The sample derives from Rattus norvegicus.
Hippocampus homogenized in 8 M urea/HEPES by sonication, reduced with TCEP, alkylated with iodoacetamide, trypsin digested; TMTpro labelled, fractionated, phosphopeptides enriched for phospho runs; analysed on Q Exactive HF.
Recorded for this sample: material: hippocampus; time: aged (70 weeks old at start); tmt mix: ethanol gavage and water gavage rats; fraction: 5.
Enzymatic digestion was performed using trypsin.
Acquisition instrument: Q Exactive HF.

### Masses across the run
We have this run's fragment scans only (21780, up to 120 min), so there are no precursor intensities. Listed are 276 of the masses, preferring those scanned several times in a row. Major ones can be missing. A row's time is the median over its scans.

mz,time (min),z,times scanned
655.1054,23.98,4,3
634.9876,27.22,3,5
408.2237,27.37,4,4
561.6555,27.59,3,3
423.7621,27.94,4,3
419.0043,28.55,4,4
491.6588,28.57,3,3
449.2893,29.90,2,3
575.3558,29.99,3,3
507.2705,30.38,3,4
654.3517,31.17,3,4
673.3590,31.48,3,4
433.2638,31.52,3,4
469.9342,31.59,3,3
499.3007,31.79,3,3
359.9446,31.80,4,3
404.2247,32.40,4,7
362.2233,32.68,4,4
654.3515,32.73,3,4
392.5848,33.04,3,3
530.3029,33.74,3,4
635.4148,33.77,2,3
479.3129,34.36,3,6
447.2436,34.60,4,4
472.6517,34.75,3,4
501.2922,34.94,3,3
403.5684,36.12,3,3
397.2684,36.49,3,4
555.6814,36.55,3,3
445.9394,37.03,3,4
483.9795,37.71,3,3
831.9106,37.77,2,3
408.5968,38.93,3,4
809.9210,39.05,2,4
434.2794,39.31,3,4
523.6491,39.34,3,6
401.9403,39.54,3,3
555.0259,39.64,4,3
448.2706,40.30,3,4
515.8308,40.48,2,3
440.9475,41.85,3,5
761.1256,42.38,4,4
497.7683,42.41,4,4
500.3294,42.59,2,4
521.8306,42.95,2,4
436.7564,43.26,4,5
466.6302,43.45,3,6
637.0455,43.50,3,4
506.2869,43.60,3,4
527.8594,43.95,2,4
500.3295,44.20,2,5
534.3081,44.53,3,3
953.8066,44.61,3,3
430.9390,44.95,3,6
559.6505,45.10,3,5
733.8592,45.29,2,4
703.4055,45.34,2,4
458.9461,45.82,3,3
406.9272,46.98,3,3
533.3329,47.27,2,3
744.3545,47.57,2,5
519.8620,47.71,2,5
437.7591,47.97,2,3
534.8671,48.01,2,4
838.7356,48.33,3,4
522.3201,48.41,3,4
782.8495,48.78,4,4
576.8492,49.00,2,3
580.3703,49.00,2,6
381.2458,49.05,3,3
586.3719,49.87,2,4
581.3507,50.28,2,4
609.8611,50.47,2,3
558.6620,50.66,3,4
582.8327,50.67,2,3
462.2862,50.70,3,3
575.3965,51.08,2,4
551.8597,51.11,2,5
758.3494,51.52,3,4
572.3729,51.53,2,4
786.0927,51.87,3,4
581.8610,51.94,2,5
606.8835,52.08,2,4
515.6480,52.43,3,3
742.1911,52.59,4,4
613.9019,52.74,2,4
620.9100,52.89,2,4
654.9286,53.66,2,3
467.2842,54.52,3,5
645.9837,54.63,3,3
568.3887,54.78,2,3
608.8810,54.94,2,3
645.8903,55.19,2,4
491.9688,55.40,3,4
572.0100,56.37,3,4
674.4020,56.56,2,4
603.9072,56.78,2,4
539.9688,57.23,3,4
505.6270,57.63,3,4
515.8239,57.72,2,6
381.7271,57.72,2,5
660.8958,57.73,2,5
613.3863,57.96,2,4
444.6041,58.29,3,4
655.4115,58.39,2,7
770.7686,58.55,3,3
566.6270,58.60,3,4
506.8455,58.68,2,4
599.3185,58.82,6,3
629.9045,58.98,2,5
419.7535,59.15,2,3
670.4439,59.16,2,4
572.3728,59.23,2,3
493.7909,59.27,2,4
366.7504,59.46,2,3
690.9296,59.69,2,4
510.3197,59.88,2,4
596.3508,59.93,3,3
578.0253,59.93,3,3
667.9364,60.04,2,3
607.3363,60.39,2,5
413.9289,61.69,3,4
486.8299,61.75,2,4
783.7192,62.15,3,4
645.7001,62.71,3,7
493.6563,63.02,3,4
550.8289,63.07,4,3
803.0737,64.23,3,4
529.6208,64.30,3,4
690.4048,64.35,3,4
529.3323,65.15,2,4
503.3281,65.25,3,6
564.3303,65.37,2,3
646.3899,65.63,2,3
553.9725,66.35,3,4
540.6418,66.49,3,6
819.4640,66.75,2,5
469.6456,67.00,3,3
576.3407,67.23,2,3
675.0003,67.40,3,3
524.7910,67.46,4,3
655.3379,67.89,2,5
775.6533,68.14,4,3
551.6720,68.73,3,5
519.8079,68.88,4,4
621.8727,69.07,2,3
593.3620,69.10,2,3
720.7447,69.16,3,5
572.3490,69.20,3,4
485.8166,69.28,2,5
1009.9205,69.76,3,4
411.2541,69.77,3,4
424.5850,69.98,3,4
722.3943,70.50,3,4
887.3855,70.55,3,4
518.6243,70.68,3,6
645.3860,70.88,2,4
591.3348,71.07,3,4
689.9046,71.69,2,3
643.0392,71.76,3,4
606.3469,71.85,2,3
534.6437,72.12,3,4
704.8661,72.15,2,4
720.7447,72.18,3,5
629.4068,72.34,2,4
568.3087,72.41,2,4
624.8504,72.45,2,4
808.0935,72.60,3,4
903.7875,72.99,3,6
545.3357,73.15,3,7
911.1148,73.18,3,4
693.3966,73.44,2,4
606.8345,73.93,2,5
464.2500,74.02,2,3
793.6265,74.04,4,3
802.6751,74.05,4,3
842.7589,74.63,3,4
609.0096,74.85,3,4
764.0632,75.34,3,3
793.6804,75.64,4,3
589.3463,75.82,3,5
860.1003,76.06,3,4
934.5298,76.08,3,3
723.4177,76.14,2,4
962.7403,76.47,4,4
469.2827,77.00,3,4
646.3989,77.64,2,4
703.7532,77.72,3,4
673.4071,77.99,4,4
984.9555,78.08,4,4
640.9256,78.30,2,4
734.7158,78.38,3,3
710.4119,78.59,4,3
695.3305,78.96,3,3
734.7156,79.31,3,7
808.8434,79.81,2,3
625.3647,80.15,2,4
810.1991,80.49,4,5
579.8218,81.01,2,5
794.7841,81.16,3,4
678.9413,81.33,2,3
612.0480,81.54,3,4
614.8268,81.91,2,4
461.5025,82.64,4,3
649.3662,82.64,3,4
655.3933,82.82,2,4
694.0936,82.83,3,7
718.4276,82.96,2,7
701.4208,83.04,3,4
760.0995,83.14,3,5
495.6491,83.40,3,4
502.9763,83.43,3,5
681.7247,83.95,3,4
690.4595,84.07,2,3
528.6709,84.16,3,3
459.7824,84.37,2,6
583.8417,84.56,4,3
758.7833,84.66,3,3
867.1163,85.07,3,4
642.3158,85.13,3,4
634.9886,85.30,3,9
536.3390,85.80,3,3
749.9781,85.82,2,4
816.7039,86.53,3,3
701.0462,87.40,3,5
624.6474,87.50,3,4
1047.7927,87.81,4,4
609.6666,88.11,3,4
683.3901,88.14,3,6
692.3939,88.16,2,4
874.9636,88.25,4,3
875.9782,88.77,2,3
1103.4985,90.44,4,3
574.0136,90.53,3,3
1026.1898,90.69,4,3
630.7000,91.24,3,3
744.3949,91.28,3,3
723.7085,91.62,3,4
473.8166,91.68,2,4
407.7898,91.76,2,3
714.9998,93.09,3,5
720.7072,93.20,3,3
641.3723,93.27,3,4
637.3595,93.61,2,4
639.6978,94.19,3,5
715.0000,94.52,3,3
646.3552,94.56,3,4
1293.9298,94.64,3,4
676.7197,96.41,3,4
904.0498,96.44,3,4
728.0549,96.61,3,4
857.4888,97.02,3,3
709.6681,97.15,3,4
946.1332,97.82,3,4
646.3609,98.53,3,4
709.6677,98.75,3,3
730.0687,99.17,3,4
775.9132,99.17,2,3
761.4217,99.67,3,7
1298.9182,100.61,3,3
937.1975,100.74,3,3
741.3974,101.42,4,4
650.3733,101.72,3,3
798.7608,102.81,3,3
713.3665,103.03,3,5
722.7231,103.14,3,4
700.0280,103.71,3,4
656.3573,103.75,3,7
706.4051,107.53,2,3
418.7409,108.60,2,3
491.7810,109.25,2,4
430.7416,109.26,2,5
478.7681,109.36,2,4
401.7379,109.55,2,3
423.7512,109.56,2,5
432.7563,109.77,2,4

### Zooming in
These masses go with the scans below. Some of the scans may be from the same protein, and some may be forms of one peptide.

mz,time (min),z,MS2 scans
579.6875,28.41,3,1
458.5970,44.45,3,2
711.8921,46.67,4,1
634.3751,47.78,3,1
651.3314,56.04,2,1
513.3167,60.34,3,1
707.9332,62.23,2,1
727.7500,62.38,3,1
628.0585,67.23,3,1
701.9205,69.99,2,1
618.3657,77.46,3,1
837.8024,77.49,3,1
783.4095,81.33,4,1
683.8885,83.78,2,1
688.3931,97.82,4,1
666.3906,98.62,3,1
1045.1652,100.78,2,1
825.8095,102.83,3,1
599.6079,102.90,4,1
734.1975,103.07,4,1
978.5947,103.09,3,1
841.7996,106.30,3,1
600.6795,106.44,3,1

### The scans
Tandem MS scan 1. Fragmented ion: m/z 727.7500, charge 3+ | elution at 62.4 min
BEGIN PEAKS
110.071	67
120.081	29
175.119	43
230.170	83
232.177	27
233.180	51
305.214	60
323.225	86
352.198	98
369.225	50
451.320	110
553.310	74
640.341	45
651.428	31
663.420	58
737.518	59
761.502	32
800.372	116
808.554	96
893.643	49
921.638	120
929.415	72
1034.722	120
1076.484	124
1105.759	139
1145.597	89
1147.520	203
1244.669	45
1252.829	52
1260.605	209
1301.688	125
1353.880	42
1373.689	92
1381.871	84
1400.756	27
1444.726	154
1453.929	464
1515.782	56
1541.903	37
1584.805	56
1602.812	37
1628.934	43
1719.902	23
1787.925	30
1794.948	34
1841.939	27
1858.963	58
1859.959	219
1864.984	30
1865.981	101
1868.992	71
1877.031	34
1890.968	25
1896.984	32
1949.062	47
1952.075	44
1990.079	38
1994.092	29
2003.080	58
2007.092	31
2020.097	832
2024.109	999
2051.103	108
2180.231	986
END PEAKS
Interpreted peaks: y1 175.119; y3 369.225; y5 553.310; y6 640.341; y7 800.372; y8 929.415; y9 1076.484; y10 1147.520; y11 1260.605; y12 1373.689; y13 1444.726; b1 737.518; b2 808.554; b3 921.638; b4 1034.722; b5 1105.759; b6 1252.829; b7 1381.871; b8 1541.903; b9 1628.934; y3-NH3 352.198; a3 893.643; a7 1353.880; imm F 120.081; tag ion 305.214
Peptide matches:
- [TMTpro]-K[TMTpro]AILAFEC[Carbamidomethyl]SPSPPR, very strong, 99%
Source protein: XK-related protein 4 (Xkr4, Q5GH59)

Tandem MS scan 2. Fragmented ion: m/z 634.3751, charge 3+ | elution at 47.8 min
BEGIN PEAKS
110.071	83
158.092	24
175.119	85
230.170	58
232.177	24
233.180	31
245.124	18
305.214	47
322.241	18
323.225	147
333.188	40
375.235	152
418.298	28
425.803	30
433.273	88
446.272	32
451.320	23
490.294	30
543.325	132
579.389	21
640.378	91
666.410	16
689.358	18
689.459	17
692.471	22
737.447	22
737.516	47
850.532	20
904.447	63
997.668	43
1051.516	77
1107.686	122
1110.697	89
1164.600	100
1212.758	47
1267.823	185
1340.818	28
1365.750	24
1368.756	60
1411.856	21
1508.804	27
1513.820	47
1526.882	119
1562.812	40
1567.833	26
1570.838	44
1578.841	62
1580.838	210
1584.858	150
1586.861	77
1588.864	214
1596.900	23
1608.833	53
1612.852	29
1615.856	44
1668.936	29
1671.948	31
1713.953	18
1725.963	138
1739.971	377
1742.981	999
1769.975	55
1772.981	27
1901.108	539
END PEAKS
Interpreted peaks: y1 175.119; y3 375.235; y6 689.358; y8 904.447; y9 1051.516; y10 1164.600; b1 737.516; b2++ 425.803; b3 997.668; b5 1212.758; b6 1340.818; b7 1411.856; b8 1526.882; y1-NH3 158.092; y2-NH3 245.124; parent 1901.108; tag ion 305.214
Peptide matches:
- [TMTpro]-K[TMTpro]IFSQQADLSR, very strong, 99%
Source protein: Serine protease inhibitor A3K (Serpina3k, P05545)

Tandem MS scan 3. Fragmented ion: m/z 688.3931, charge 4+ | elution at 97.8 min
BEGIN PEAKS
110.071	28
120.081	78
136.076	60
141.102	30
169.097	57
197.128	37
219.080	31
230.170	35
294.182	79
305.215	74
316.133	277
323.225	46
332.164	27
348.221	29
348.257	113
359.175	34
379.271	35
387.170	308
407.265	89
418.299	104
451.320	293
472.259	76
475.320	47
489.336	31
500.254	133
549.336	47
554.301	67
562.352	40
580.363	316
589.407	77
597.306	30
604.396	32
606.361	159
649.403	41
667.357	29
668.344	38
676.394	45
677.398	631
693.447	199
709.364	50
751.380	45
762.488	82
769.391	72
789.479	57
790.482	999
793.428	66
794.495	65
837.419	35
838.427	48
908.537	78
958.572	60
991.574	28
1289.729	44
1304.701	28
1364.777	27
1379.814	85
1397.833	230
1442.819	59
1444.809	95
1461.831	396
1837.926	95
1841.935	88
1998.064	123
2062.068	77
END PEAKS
Interpreted peaks: y1 451.320; y2 580.363; y3 693.447; y4 794.495; y5 908.537; y9 1364.777; y10 1461.831; b1 418.299; b2 475.320; b3 606.361; b4 677.398; b5 790.482; b7 958.572; b10 1289.729; y2-H2O 562.352; y6-CH4SO 991.574; y10-CH4SO 1397.833; y10-NH3 1444.809; a4 649.403; a5 762.488; internal-PA-CO 141.102; internal-PA 169.097; internal-PV 197.128; internal-AM[Oxidation] 219.080; internal-PPV 294.182; internal-PAM[Oxidation] 316.133; internal-M[Oxidation]AI 332.164; internal-PAM[Oxidation]A 387.170; internal-IPPV 407.265; internal-PAM[Oxidation]AI 500.254; internal-PPVIM[Oxidation] 554.301; internal-PAM[Oxidation]AIP 597.306; internal-PPVIM[Oxidation]N 668.344; tag ion 305.215
Peptide matches:
- [TMTpro]-IGMAIPAM[Oxidation]AIPPVIM[Oxidation]NTLEK[TMTpro], very strong, 99%
Source protein: Sideroflexin-3 (Sfxn3, Q9JHY2)

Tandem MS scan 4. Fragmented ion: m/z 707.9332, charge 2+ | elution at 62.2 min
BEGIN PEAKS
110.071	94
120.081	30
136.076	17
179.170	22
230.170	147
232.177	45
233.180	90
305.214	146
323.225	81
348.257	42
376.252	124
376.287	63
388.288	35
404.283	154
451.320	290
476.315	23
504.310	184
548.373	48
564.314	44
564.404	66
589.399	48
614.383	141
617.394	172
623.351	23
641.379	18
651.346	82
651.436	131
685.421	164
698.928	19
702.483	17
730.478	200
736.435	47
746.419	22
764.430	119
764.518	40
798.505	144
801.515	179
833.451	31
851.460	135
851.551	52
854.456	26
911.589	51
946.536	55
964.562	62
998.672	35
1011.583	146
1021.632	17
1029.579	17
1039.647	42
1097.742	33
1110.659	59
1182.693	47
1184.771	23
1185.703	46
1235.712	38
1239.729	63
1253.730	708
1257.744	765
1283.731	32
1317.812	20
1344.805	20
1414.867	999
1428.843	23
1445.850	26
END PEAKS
Interpreted peaks: y1 451.320; y2 564.404; y3 651.436; y4 764.518; y5 851.551; y6 1011.583; b1 404.283; b2 564.314; b3 651.346; b4 764.430; b5 851.460; b4-H2O 746.419; b5-H2O 833.451; b6-H2O 946.536; a1 376.287; a3 623.351; a4 736.435; parent-H2O++ 698.928; parent 1414.867; tag ion 305.214
Peptide matches:
- [TMTpro]-VC[Carbamidomethyl]SLSLK[TMTpro], very strong, 99%
Source protein: Ecotropic viral integration site 5 (Evi5, A0A8I5ZM01)
Probable co-eluting peptide: [TMTpro]-AQILAYK[TMTpro], 2+, precursor 707.95. Ions: b2 504.310; y2 614.383; b3 617.394; y3 685.421; b4 730.478; y4 798.505; b5 801.515; y5 911.589; y6 1039.647

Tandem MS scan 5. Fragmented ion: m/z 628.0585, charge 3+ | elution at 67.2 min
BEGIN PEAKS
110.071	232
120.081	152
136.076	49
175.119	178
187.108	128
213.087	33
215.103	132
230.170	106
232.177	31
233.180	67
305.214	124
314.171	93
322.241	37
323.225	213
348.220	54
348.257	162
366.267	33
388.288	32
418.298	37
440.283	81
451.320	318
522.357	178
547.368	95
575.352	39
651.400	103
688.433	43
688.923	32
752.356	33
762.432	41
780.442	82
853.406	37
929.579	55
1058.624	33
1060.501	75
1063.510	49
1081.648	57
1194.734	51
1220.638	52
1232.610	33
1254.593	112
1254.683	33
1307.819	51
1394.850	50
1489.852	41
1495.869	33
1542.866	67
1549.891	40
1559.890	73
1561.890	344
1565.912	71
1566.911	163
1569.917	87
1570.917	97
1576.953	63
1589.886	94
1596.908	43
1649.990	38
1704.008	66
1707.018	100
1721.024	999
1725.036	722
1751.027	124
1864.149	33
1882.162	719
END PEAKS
Interpreted peaks: y1 175.119; y5 575.352; y6 688.433; y8 929.579; y9 1058.624; b4 1081.648; b5 1194.734; b6 1307.819; b7 1394.850; b7-H2O++ 688.923; b9-H2O 1576.953; parent 1882.162; tag ion 305.214
Peptide matches:
- [TMTpro]-SK[TMTpro]EQLLSLSLR, strong, 90%
Source protein: Type II inositol 3,4-bisphosphate 4-phosphatase (Inpp4b, Q9QWG5)

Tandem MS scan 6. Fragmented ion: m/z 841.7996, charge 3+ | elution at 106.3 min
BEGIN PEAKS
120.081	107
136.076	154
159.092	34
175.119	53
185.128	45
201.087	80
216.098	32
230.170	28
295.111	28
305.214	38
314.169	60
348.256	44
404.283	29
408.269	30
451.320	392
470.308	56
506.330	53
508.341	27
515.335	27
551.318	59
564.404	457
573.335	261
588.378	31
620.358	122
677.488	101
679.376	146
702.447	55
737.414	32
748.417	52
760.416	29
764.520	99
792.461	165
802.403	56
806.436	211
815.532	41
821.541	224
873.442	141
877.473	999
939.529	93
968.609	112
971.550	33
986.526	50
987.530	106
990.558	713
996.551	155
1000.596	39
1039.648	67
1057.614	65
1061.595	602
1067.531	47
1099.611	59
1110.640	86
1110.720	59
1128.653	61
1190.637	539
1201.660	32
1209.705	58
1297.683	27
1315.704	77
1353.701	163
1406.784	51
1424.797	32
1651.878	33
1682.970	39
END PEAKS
Interpreted peaks: y1 451.320; y2 564.404; y3 677.488; y4 764.520; y5 821.541; y6 968.609; y7 1039.648; b3 620.358; b4 806.436; b5 877.473; b6 990.558; b7 1061.595; b8 1190.637; b9 1353.701; internal-AL 185.128; internal-AE 201.087; internal-YM 295.111; internal-LAE 314.169; imm F 120.081; imm Y 136.076; imm W 159.092; tag ion 305.214
Peptide matches:
- [TMTpro]-TVDWALAEYMAFGSLLK[TMTpro], very strong, 99%
Source protein: 2-oxoglutarate dehydrogenase complex component E1 (Ogdh, Q5XI78) (or a close relative)

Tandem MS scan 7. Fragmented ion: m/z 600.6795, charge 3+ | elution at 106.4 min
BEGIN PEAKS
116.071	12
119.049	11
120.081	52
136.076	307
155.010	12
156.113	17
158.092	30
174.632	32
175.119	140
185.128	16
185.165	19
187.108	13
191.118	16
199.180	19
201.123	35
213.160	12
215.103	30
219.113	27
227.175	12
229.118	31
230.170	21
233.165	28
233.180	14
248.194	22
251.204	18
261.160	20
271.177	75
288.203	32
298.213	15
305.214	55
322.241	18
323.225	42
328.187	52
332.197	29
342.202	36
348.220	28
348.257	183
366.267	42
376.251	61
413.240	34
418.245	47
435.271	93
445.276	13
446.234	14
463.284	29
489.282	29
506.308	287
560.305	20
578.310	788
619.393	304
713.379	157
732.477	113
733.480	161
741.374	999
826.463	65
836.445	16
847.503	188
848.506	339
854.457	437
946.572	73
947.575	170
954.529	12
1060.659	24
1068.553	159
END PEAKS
Interpreted peaks: y1 175.119; y2 288.203; y3 435.271; y4 506.308; y5 619.393; y6 732.477; y7 847.503; y8 946.572; b1 376.251; b2 463.284; b3 578.310; b4 741.374; b5 854.457; b7 1068.553; y1-NH3 158.092; y2-NH3 271.177; y3-NH3 418.245; y4-NH3 489.282; b2-H2O 445.276; b3-H2O 560.305; b5-H2O 836.445; a1 348.257; a4 713.379; a5 826.463; internal-IA 185.128; internal-LV-CO 185.165; internal-VD-CO 187.108; internal-AF-CO 191.118; internal-LI-CO 199.180; internal-DL-CO 201.123; internal-LV 213.160; internal-VD 215.103; internal-AF 219.113; internal-LI 227.175; internal-DL 229.118; internal-FL-CO 233.165; internal-FL 261.160; internal-LIA 298.213; internal-LVD 328.187; internal-IAF 332.197; internal-DLI 342.202; internal-DLIA 413.240; imm F 120.081; imm Y 136.076; tag ion 305.214
Peptide matches:
- [TMTpro]-ASDYLVDLIAFLR, very strong, 99%
Source protein: Exocyst complex component (Exoc6b, A0ABK0M2U2)

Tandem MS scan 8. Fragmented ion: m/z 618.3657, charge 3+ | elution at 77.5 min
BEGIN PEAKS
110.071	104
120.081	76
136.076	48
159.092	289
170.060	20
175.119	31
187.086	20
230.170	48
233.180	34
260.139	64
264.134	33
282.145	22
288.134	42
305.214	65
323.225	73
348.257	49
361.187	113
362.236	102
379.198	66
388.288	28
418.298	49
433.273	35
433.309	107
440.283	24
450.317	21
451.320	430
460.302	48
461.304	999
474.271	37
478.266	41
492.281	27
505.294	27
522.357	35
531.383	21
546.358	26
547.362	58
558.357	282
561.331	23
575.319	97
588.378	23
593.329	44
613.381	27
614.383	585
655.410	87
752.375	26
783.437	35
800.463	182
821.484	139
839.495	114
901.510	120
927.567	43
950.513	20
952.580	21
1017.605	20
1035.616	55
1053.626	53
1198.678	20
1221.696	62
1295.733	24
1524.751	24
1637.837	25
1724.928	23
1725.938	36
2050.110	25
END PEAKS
Interpreted peaks: y1 451.320; y2 614.383; y3 800.463; y4 901.510; y7 1198.678; y8 1295.733; b1 362.236; b2 461.304; b3 558.357; b4 655.410; b6 839.495; b7 952.580; b8 1053.626; y3-NH3 783.437; b6-H2O 821.484; b8-H2O 1035.616; b9-H2O 1221.696; a2 433.309; internal-TW-CO 260.139; internal-PPS-H2O 264.134; internal-PPS 282.145; internal-TW 288.134; internal-PPPS 379.198; internal-PPPSI 492.281; internal-PPPSIT 593.329; imm Y 136.076; imm W 159.092; tag ion 305.214
Peptide matches:
- [TMTpro]-GVPPPSITWYK[TMTpro], very strong, 99%
Source protein: Sidekick cell adhesion molecule 2 (Sdk2, A0A0G2K999)

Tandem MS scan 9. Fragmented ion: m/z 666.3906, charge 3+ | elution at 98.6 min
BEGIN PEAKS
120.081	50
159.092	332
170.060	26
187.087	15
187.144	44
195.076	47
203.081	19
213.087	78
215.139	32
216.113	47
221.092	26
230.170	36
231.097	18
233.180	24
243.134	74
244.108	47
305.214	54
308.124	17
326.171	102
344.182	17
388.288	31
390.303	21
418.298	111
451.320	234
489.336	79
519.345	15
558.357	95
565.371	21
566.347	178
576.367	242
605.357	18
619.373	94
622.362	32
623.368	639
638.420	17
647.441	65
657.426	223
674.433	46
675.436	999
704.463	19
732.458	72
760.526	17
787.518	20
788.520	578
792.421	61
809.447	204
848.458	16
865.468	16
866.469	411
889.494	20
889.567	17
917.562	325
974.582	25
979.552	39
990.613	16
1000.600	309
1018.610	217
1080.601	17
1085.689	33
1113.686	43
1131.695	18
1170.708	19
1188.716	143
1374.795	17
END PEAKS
Interpreted peaks: y1 451.320; y2 566.347; y3 623.368; y4 809.447; y5 866.469; y6 979.552; y7 1080.601; b1 418.298; b2 489.336; b3 576.367; b4 675.436; b5 788.520; b6 917.562; b7 1018.610; b8 1131.695; b9 1188.716; b10 1374.795; y3-H2O 605.357; y4-NH3 792.421; y5-H2O 848.458; b3-H2O 558.357; b4-H2O 657.426; b7-H2O 1000.600; b8-H2O 1113.686; b9-H2O 1170.708; a1 390.303; a4 647.441; a5 760.526; a6 889.567; a7 990.613; internal-TL-CO 187.144; internal-ET-H2O 213.087; internal-TL 215.139; internal-GW-CO 216.113; internal-ET 231.097; internal-IE 243.134; internal-GW 244.108; internal-IET-H2O 326.171; internal-IET 344.182; imm W 159.092; tag ion 305.214
Peptide matches:
- [TMTpro]-IASVIETLGWGDK[TMTpro], very strong, 99%
Source protein: PNMA family member 8B (Pnma8b, D3ZQN3)

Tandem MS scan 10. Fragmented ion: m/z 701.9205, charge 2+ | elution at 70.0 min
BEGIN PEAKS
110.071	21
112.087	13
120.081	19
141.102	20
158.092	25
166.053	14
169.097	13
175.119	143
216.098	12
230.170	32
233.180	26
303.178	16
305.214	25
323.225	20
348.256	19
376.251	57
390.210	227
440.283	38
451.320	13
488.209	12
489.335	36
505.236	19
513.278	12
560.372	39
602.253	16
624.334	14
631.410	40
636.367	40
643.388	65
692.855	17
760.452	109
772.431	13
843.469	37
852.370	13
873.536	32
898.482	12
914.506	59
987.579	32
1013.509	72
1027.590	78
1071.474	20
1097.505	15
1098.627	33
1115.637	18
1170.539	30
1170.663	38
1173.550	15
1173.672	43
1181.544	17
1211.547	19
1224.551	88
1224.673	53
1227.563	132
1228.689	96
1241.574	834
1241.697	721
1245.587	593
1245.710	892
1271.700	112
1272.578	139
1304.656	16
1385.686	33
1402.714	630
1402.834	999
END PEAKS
Interpreted peaks: y1 175.119; y5 643.388; y6 772.431; y7 843.469; y8 914.506; y9 1027.590; b1 376.251; b2 489.335; b3 560.372; b4 631.410; b5 760.452; b6 873.536; b7 987.579; b8 1115.637; y1-NH3 158.092; y4-NH3 513.278; a1 348.256; parent 1402.834; imm R-NH3 112.087; tag ion 305.214
Peptide matches:
- [TMTpro]-ALAAELNQLR, strong, 90%
Source protein: Glial fibrillary acidic protein (Gfap, P47819)

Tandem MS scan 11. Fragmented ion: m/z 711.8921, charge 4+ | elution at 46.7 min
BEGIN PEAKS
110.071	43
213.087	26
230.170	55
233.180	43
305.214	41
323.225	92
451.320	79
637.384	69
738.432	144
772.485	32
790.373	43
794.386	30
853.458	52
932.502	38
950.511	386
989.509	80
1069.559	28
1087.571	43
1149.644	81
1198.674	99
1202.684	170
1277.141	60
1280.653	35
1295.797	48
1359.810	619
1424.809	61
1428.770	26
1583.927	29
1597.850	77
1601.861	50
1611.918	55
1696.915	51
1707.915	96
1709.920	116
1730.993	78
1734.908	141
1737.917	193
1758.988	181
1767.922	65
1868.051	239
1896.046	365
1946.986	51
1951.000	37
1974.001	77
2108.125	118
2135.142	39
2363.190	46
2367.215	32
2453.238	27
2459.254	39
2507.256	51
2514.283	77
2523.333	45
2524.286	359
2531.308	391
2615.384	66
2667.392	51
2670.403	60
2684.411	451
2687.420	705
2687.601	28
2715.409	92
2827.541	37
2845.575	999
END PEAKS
Interpreted peaks: -
Peptide matches: no confident match

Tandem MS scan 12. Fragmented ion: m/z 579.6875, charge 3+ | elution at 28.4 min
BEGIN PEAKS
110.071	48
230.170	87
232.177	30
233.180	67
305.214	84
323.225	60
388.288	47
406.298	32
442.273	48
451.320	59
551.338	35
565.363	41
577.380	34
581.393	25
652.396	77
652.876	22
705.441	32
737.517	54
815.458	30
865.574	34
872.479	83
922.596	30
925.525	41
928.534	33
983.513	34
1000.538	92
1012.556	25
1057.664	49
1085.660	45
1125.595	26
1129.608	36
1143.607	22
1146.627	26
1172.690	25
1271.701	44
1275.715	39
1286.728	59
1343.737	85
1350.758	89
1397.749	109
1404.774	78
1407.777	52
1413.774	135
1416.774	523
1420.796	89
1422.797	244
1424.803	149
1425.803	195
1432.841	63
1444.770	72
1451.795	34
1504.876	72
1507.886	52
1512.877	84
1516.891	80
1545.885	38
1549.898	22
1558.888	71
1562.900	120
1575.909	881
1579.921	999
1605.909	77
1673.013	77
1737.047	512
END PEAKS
Interpreted peaks: y1 451.320; y2 565.363; y3 652.396; y4 815.458; y5 872.479; y6 1000.538; b1 737.517; b2 865.574; b3 922.596; b4 1085.660; b5 1172.690; b6 1286.728; y6-NH3 983.513; a4 1057.664; parent 1737.047; tag ion 305.214
Peptide matches:
- [TMTpro]-K[TMTpro]QGYSNK[TMTpro], strong, 90%
Source protein: Syntaxin binding protein 5L (Stxbp5l, D3ZU84)

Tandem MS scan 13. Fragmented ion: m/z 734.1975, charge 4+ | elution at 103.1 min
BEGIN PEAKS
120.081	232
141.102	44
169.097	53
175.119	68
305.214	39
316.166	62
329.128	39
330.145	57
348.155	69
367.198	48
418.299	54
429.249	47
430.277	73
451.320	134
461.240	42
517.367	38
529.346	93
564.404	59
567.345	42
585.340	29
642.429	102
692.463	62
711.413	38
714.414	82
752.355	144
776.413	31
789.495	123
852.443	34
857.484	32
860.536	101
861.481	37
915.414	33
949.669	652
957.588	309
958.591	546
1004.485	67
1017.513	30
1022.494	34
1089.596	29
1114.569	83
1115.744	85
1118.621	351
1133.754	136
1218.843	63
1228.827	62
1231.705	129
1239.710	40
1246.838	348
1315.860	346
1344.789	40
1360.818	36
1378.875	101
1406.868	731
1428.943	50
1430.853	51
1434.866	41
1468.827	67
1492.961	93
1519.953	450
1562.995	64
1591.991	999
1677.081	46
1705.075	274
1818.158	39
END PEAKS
Interpreted peaks: y1 175.119; y4 430.277; y5 529.346; y6 642.429; y7 789.495; y8 860.536; y9 957.588; b1 418.299; b2 517.367; b3 949.669; b5 1133.754; b6 1246.838; b7 1406.868; b8 1519.953; b5-H2O 1115.744; b6-H2O 1228.827; a6 1218.843; a7 1378.875; internal-PA-CO 141.102; internal-PA 169.097; internal-PAF 316.166; internal-C[Carbamidomethyl]PA 329.128; internal-PAFL 429.249; internal-PAFLVG 585.340; imm F 120.081; tag ion 305.214
Peptide matches:
- [TMTpro]-LVK[TMTpro]PSLC[Carbamidomethyl]LALLC[Carbamidomethyl]PAFLVGVVR, very strong, 99%
Source protein: Phospholipid phosphatase related 2 (Plppr2, F1LR33)
Probable co-eluting peptide: [TMTpro]-YVFFLDPC[Carbamidomethyl]NLDLINR, 3+, precursor 735.06. Ions: b2 567.345; b3 714.414; y7 857.484; b4 861.481; y8 1017.513; b6 1089.596; y9 1114.569

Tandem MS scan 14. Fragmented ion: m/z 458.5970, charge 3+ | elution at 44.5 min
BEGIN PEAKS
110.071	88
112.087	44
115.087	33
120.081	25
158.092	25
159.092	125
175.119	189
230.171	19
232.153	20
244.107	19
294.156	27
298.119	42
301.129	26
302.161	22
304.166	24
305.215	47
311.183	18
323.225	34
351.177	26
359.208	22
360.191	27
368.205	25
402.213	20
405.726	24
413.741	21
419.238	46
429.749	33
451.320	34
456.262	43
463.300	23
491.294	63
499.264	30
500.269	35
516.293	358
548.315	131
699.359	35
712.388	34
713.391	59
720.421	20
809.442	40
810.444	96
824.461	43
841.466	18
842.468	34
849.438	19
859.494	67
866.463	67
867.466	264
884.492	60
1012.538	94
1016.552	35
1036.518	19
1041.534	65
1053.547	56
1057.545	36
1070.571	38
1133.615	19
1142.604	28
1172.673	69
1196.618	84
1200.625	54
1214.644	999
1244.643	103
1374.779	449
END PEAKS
Interpreted peaks: y1 175.119; y3 419.238; y4 516.293; y7++ 413.741; b1 491.294; b2 548.315; b5++ 429.749; y1-NH3 158.092; y3-NH3 402.213; y4-NH3 499.264; y6-NH3 712.388; y7-NH3 809.442; y8-NH3 866.463; b5-NH3 841.466; a1 463.300; internal-PGR 311.183; internal-GPGR 368.205; imm R-NH3 112.087; imm F 120.081; imm W 159.092; tag ion 305.215
Peptide matches:
- [TMTpro]-WGPGRPPFR, very strong, 99%
Source protein: Syntaxin binding protein 5L (Stxbp5l, D3ZU84)

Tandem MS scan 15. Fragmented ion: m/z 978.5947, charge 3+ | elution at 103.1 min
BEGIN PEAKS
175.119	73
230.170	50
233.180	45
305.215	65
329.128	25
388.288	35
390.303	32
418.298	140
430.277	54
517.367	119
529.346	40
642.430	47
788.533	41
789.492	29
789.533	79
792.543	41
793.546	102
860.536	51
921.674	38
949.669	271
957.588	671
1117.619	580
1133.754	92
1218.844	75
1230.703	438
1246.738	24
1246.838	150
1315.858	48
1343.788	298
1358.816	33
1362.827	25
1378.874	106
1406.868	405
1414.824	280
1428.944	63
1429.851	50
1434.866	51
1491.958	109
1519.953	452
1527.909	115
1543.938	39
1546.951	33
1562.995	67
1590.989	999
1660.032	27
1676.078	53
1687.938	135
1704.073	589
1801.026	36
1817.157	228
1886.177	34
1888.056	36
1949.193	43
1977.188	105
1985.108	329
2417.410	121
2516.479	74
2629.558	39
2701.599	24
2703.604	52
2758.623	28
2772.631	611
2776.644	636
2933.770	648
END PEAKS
The same neutral mass as scan 13, in a different charge state and at about the same time. Shared peaks include scan 13's b8, y1, y4, y5, y6, y7, y8 and y9.
Interpreted peaks: y1 175.119; y4 430.277; y5 529.346; y6 642.430; y7 789.492; y8 860.536; y9 957.588; y10 1117.619; y11 1230.703; y12 1343.788; y13 1414.824; y14 1527.909; y15 1687.938; y16 1801.026; y17 1888.056; y18 1985.108; y19 2417.410; y20 2516.479; b1 418.298; b2 517.367; b3 949.669; b5 1133.754; b6 1246.838; b7 1406.868; b8 1519.953; b9 1590.989; b10 1704.073; b11 1817.157; b12 1977.188; a1 390.303; a3 921.674; a6 1218.844; a7 1378.874; a8 1491.958; a9 1562.995; a10 1676.078; a12 1949.193; parent 2933.770; internal-C[Carbamidomethyl]PA 329.128; tag ion 305.215
Peptide matches:
- [TMTpro]-LVK[TMTpro]PSLC[Carbamidomethyl]LALLC[Carbamidomethyl]PAFLVGVVR, very strong, 99%
Source protein: Phospholipid phosphatase related 2 (Plppr2, F1LR33)

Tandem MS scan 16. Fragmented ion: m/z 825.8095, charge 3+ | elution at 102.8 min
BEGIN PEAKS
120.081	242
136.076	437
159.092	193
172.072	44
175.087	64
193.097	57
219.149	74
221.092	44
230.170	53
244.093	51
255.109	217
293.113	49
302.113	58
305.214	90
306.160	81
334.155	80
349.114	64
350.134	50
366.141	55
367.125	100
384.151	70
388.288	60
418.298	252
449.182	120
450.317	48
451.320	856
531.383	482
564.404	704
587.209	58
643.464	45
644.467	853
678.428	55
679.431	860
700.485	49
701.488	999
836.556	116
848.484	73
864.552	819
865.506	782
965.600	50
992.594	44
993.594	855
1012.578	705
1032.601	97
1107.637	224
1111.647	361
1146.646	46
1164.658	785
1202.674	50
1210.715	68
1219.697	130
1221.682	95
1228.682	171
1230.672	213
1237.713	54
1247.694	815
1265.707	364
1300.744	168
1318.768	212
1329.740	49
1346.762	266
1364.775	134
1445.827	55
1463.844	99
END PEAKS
Interpreted peaks: y1 451.320; y2 564.404; y3 679.431; y4 865.506; y5 1012.578; y6 1111.647; y7 1210.715; b1 418.298; b2 531.383; b3 644.467; b4 701.488; b5 864.552; b6 993.594; b7 1107.637; b8 1164.658; b9 1265.707; b10 1364.775; b11 1463.844; y4-NH3 848.484; b8-H2O 1146.646; b9-H2O 1247.694; b10-H2O 1346.762; b11-H2O 1445.827; a5 836.556; a6 965.600; a9 1237.713; internal-NG 172.072; internal-GY-CO 193.097; internal-GY 221.092; internal-EN 244.093; internal-YE 293.113; internal-WD 302.113; internal-FW-CO 306.160; internal-FW 334.155; internal-GYE 350.134; internal-FWD 449.182; imm F 120.081; imm Y 136.076; imm W 159.092; tag ion 305.214
Peptide matches:
- [TMTpro]-LLIGYENGTVVFWDLK[TMTpro], very strong, 99%
Source protein: Syntaxin binding protein 5L (Stxbp5l, D3ZU84)

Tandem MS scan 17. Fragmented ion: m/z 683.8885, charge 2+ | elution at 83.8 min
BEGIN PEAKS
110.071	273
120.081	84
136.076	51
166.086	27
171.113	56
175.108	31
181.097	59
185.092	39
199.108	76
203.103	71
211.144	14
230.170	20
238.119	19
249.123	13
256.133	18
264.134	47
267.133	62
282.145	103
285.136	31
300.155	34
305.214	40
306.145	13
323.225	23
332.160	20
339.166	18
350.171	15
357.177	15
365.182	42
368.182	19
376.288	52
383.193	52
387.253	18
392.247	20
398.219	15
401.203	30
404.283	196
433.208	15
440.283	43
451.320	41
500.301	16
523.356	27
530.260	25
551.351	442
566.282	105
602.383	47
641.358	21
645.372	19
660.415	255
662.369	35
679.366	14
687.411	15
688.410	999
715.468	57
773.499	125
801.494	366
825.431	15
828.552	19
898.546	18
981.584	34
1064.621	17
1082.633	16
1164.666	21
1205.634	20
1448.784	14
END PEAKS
Interpreted peaks: y1 166.086; y2 267.133; y3 368.182; y5 566.282; y6 679.366; b1 404.283; b2 551.351; b3 688.410; b4 801.494; b5 898.546; b6++ 500.301; y2-H2O 249.123; y3-H2O 350.171; b4-H2O++ 392.247; b6-H2O 981.584; b7-H2O 1082.633; a1 376.288; a2 523.356; a3 660.415; a4 773.499; internal-PT-CO 171.113; internal-TT-CO 175.108; internal-PT-H2O 181.097; internal-TT-H2O 185.092; internal-PT 199.108; internal-TT 203.103; internal-LP 211.144; internal-PTT-H2O 282.145; internal-FH 285.136; internal-PTT 300.155; internal-FHL 398.219; internal-PTTT 401.203; imm H 110.071; imm F 120.081; tag ion 305.214
Peptide matches:
- [TMTpro]-VFHLPTTTF, very strong, 99%
Source protein: 2-oxoglutarate dehydrogenase complex component E1 (Ogdh, Q5XI78)

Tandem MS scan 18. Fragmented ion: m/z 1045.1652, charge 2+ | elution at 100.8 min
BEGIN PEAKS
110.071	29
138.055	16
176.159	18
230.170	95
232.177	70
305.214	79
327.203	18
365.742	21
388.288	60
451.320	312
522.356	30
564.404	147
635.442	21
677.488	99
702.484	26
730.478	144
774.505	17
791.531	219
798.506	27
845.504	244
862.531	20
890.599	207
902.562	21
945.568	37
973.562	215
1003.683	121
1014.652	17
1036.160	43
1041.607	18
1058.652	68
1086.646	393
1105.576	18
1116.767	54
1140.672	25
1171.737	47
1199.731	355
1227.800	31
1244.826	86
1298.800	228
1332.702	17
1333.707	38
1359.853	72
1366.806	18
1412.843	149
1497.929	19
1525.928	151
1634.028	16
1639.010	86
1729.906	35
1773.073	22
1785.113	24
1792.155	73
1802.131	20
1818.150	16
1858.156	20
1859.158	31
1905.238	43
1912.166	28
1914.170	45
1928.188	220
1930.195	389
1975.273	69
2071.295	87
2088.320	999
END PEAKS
Interpreted peaks: y1 451.320; y2 564.404; y3 677.488; y4 791.531; y5 890.599; y6 1003.683; y7 1116.767; y8 1244.826; y9 1359.853; y10 1792.155; y11 1905.238; b4 730.478; b5 845.504; b6 973.562; b7 1086.646; b8 1199.731; b9 1298.800; b10 1412.843; b11 1525.928; b12 1639.010; y4-NH3 774.505; y8-NH3 1227.800; a4 702.484; a6 945.568; a7 1058.652; a8 1171.737; a11 1497.929; parent-H2O++ 1036.160; internal-IVN 327.203; tag ion 305.214
Peptide matches:
- [Acetyl]-AALK[TMTpro]DQLIVNLLK[TMTpro], very strong, 99%
Source protein: L-lactate dehydrogenase A chain (Ldha, P04642)

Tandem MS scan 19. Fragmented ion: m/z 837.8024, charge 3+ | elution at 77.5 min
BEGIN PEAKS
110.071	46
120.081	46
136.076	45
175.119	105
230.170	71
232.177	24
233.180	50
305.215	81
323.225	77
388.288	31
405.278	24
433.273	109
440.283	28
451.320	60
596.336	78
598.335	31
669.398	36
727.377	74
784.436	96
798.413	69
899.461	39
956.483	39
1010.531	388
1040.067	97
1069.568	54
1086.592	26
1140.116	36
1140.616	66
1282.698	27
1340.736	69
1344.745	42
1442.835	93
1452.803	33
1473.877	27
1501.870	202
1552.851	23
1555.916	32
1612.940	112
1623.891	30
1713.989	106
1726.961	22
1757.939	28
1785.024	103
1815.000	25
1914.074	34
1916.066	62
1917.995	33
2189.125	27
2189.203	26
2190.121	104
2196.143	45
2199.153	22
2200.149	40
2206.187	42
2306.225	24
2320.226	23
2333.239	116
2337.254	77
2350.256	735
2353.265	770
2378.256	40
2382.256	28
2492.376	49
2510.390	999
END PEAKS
Interpreted peaks: y1 175.119; y4 598.335; y6 784.436; y8 1010.531; y9 1442.835; y10 1555.916; y11 1612.940; y12 1713.989; y13 1785.024; y14 1916.066; y15++ 1040.067; b1 433.273; b2 596.336; b3 727.377; b4 798.413; b5 899.461; b6 956.483; b7 1069.568; b8 1501.870; b11 1815.000; b12 1914.074; a1 405.278; a8 1473.877; imm F 120.081; imm Y 136.076; tag ion 305.215
Peptide matches:
- [TMTpro]-QYMATGLK[TMTpro]PESVYLFR, very strong, 99%
Source protein: Sidekick cell adhesion molecule 2 (Sdk2, A0A0G2K999)

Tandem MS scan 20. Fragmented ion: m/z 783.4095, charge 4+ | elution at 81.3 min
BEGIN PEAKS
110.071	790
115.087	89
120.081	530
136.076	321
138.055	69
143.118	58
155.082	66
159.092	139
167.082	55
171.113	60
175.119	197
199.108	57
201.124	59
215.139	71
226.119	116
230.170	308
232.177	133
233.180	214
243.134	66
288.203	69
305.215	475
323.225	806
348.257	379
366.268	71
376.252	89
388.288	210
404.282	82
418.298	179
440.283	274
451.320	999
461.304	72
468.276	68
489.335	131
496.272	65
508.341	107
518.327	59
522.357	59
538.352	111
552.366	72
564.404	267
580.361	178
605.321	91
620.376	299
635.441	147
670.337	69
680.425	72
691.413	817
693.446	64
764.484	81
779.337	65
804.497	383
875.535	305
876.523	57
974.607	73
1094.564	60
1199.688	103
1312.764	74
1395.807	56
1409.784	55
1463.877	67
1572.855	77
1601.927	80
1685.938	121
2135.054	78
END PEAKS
Interpreted peaks: y1 451.320; y2 564.404; y3 635.441; y4 764.484; b1 376.252; b2 489.335; b3 620.376; b4 691.413; b5 804.497; b6 875.535; b7 974.607; a1 348.257; internal-AV-CO 143.118; internal-AV 171.113; imm H 110.071; imm Y 136.076; tag ion 305.215
Peptide matches:
- [TMTpro]-ALMALAVSYTNTSHQQDAC[Carbamidomethyl]EALK[TMTpro], very strong, 99%
Source protein: PEX5-related protein (Pex5l, Q925N3)

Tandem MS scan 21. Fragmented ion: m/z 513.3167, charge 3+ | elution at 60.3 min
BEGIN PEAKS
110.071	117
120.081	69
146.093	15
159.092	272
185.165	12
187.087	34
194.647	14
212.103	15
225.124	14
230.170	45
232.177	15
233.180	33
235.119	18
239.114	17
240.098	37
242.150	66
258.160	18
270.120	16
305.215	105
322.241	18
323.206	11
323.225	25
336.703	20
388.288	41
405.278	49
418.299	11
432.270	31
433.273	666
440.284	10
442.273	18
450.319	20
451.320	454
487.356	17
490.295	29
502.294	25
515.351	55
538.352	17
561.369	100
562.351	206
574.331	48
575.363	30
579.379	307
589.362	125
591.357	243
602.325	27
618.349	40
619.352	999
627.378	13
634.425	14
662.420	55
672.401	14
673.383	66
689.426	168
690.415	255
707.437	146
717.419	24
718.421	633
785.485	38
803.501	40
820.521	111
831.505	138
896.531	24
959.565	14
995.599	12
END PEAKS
Interpreted peaks: y1 451.320; y2 579.379; y3 707.437; y4 820.521; b1 433.273; b2 619.352; b3 718.421; b4 831.505; b5 959.565; y2-H2O 561.369; y2-NH3 562.351; y3-H2O 689.426; y4-NH3 803.501; b2-NH3 602.325; a1 405.278; a2 591.357; internal-LQ 242.150; imm W 159.092; tag ion 305.215
Peptide matches:
- [TMTpro]-QWVLQQK[TMTpro], very strong, 99%
Source protein: Outer kinetochore KNL1 complex subunit ZWINT (Zwint, Q8VIL3)

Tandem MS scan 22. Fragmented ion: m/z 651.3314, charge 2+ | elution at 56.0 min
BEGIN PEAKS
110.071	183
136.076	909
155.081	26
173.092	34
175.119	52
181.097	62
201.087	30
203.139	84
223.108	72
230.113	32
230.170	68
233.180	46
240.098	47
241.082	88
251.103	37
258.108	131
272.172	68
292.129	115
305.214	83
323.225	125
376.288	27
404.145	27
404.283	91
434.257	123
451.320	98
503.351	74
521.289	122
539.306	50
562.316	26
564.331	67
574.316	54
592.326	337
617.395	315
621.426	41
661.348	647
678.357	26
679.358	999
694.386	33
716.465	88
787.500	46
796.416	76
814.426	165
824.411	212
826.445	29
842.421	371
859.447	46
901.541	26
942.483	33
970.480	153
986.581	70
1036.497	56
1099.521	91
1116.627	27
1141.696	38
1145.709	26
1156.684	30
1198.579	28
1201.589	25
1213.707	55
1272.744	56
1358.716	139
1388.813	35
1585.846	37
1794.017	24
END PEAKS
Interpreted peaks: y2 203.139; b1 434.257; b2 521.289; b3 592.326; b4 679.358; b5 842.421; b6 970.480; b7 1099.521; b3-H2O 574.316; b4-H2O 661.348; b5-H2O 824.411; a3 564.331; a5 814.426; a6 942.483; internal-EA-CO 173.092; internal-EA 201.087; internal-SY-CO 223.108; internal-QE-CO 230.113; internal-QE-H2O 240.098; internal-SY 251.103; internal-QE 258.108; internal-YQ 292.129; imm Y 136.076; tag ion 305.214
Peptide matches:
- [TMTpro]-ESASYQEAL, very strong, 99%
Source protein: Glial fibrillary acidic protein (Gfap, P47819)

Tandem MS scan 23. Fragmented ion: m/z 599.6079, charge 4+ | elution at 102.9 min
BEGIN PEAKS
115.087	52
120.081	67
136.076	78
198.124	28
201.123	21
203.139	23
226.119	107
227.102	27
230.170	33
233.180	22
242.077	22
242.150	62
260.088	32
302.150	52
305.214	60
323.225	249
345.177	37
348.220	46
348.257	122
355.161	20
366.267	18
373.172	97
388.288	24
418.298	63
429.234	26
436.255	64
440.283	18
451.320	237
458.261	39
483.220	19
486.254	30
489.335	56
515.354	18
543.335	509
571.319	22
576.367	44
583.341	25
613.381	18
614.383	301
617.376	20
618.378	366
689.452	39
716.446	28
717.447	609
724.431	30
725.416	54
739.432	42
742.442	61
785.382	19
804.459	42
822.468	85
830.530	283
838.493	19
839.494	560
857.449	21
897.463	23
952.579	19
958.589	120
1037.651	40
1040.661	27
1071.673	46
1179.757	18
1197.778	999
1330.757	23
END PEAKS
Interpreted peaks: y1 451.320; y2 614.383; y3 742.442; y4 839.494; y5 952.579; b1 418.298; b2 489.335; b3 618.378; b4 717.447; b5 830.530; b6 958.589; b7 1071.673; b10 1330.757; y3-H2O 724.431; y3-NH3 725.416; y4-NH3 822.468; a4 689.452; internal-PQ-CO 198.124; internal-PQ 226.119; internal-GSD-H2O 242.077; internal-LQ 242.150; internal-GSD 260.088; internal-LGSD 373.172; internal-SDIL 429.234; imm Y 136.076; tag ion 305.214
Peptide matches:
- [TMTpro]-LAEVLQLGSDILPQYK[TMTpro], very strong, 99%
Source protein: Voltage-gated delayed rectifier potassium channel KCNH1 (Kcnh1, Q63472) (or a close relative)

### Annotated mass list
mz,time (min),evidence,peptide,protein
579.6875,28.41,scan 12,[TMTpro]-K[TMTpro]QGYSNK[TMTpro],Stxbp5l
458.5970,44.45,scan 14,[TMTpro]-WGPGRPPFR,Stxbp5l
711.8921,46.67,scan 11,no label,-
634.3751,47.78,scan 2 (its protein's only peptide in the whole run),[TMTpro]-K[TMTpro]IFSQQADLSR,Serpina3k (rests on one peptide)
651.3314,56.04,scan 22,[TMTpro]-ESASYQEAL,Gfap
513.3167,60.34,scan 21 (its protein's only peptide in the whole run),[TMTpro]-QWVLQQK[TMTpro],Zwint (rests on one peptide)
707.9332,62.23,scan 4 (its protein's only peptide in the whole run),[TMTpro]-VC[Carbamidomethyl]SLSLK[TMTpro],Evi5 (rests on one peptide)
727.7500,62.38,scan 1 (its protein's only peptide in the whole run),[TMTpro]-K[TMTpro]AILAFEC[Carbamidomethyl]SPSPPR,Xkr4 (rests on one peptide)
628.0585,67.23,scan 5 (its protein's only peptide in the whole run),[TMTpro]-SK[TMTpro]EQLLSLSLR,Inpp4b (rests on one peptide)
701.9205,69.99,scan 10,[TMTpro]-ALAAELNQLR,Gfap
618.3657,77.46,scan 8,[TMTpro]-GVPPPSITWYK[TMTpro],Sdk2
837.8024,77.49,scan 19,[TMTpro]-QYMATGLK[TMTpro]PESVYLFR,Sdk2
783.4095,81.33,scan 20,[TMTpro]-ALMALAVSYTNTSHQQDAC[Carbamidomethyl]EALK[TMTpro],Pex5l
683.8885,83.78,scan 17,[TMTpro]-VFHLPTTTF,Ogdh
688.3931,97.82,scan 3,[TMTpro]-IGMAIPAM[Oxidation]AIPPVIM[Oxidation]NTLEK[TMTpro],Sfxn3
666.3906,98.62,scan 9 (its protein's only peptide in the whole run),[TMTpro]-IASVIETLGWGDK[TMTpro],Pnma8b (rests on one peptide)
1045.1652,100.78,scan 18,[Acetyl]-AALK[TMTpro]DQLIVNLLK[TMTpro],Ldha
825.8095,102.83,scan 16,[TMTpro]-LLIGYENGTVVFWDLK[TMTpro],Stxbp5l
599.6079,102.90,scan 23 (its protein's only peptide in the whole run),[TMTpro]-LAEVLQLGSDILPQYK[TMTpro],Kcnh1 (or a close relative) (rests on one peptide)
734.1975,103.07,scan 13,[TMTpro]-LVK[TMTpro]PSLC[Carbamidomethyl]LALLC[Carbamidomethyl]PAFLVGVVR,Plppr2
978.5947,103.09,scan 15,[TMTpro]-LVK[TMTpro]PSLC[Carbamidomethyl]LALLC[Carbamidomethyl]PAFLVGVVR,Plppr2
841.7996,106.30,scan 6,[TMTpro]-TVDWALAEYMAFGSLLK[TMTpro],Ogdh (or a close relative)
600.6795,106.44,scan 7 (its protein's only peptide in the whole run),[TMTpro]-ASDYLVDLIAFLR,Exoc6b (rests on one peptide)

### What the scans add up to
- Scans 6 and 17: 2 peptides of 2-oxoglutarate dehydrogenase complex component E1 (Ogdh, Q5XI78). These scans cover residues 185-193 and 650-666 of its 1023 residues. 1 of the peptides could also come from a close relative.
- Scans 8 and 19: 2 peptides of Sidekick cell adhesion molecule 2 (Sdk2, A0A0G2K999). These scans cover residues 337-347 and 1362-1377 of its 2175 residues.
- Scans 10 and 22: 2 peptides of Glial fibrillary acidic protein (Gfap, P47819). These scans cover residues 94-103 and 318-326 of its 430 residues.
- Scans 12, 14 and 16: 3 peptides of Syntaxin binding protein 5L (Stxbp5l, D3ZU84). These scans cover residues 223-238, 437-443 and 780-788 of its 1185 residues.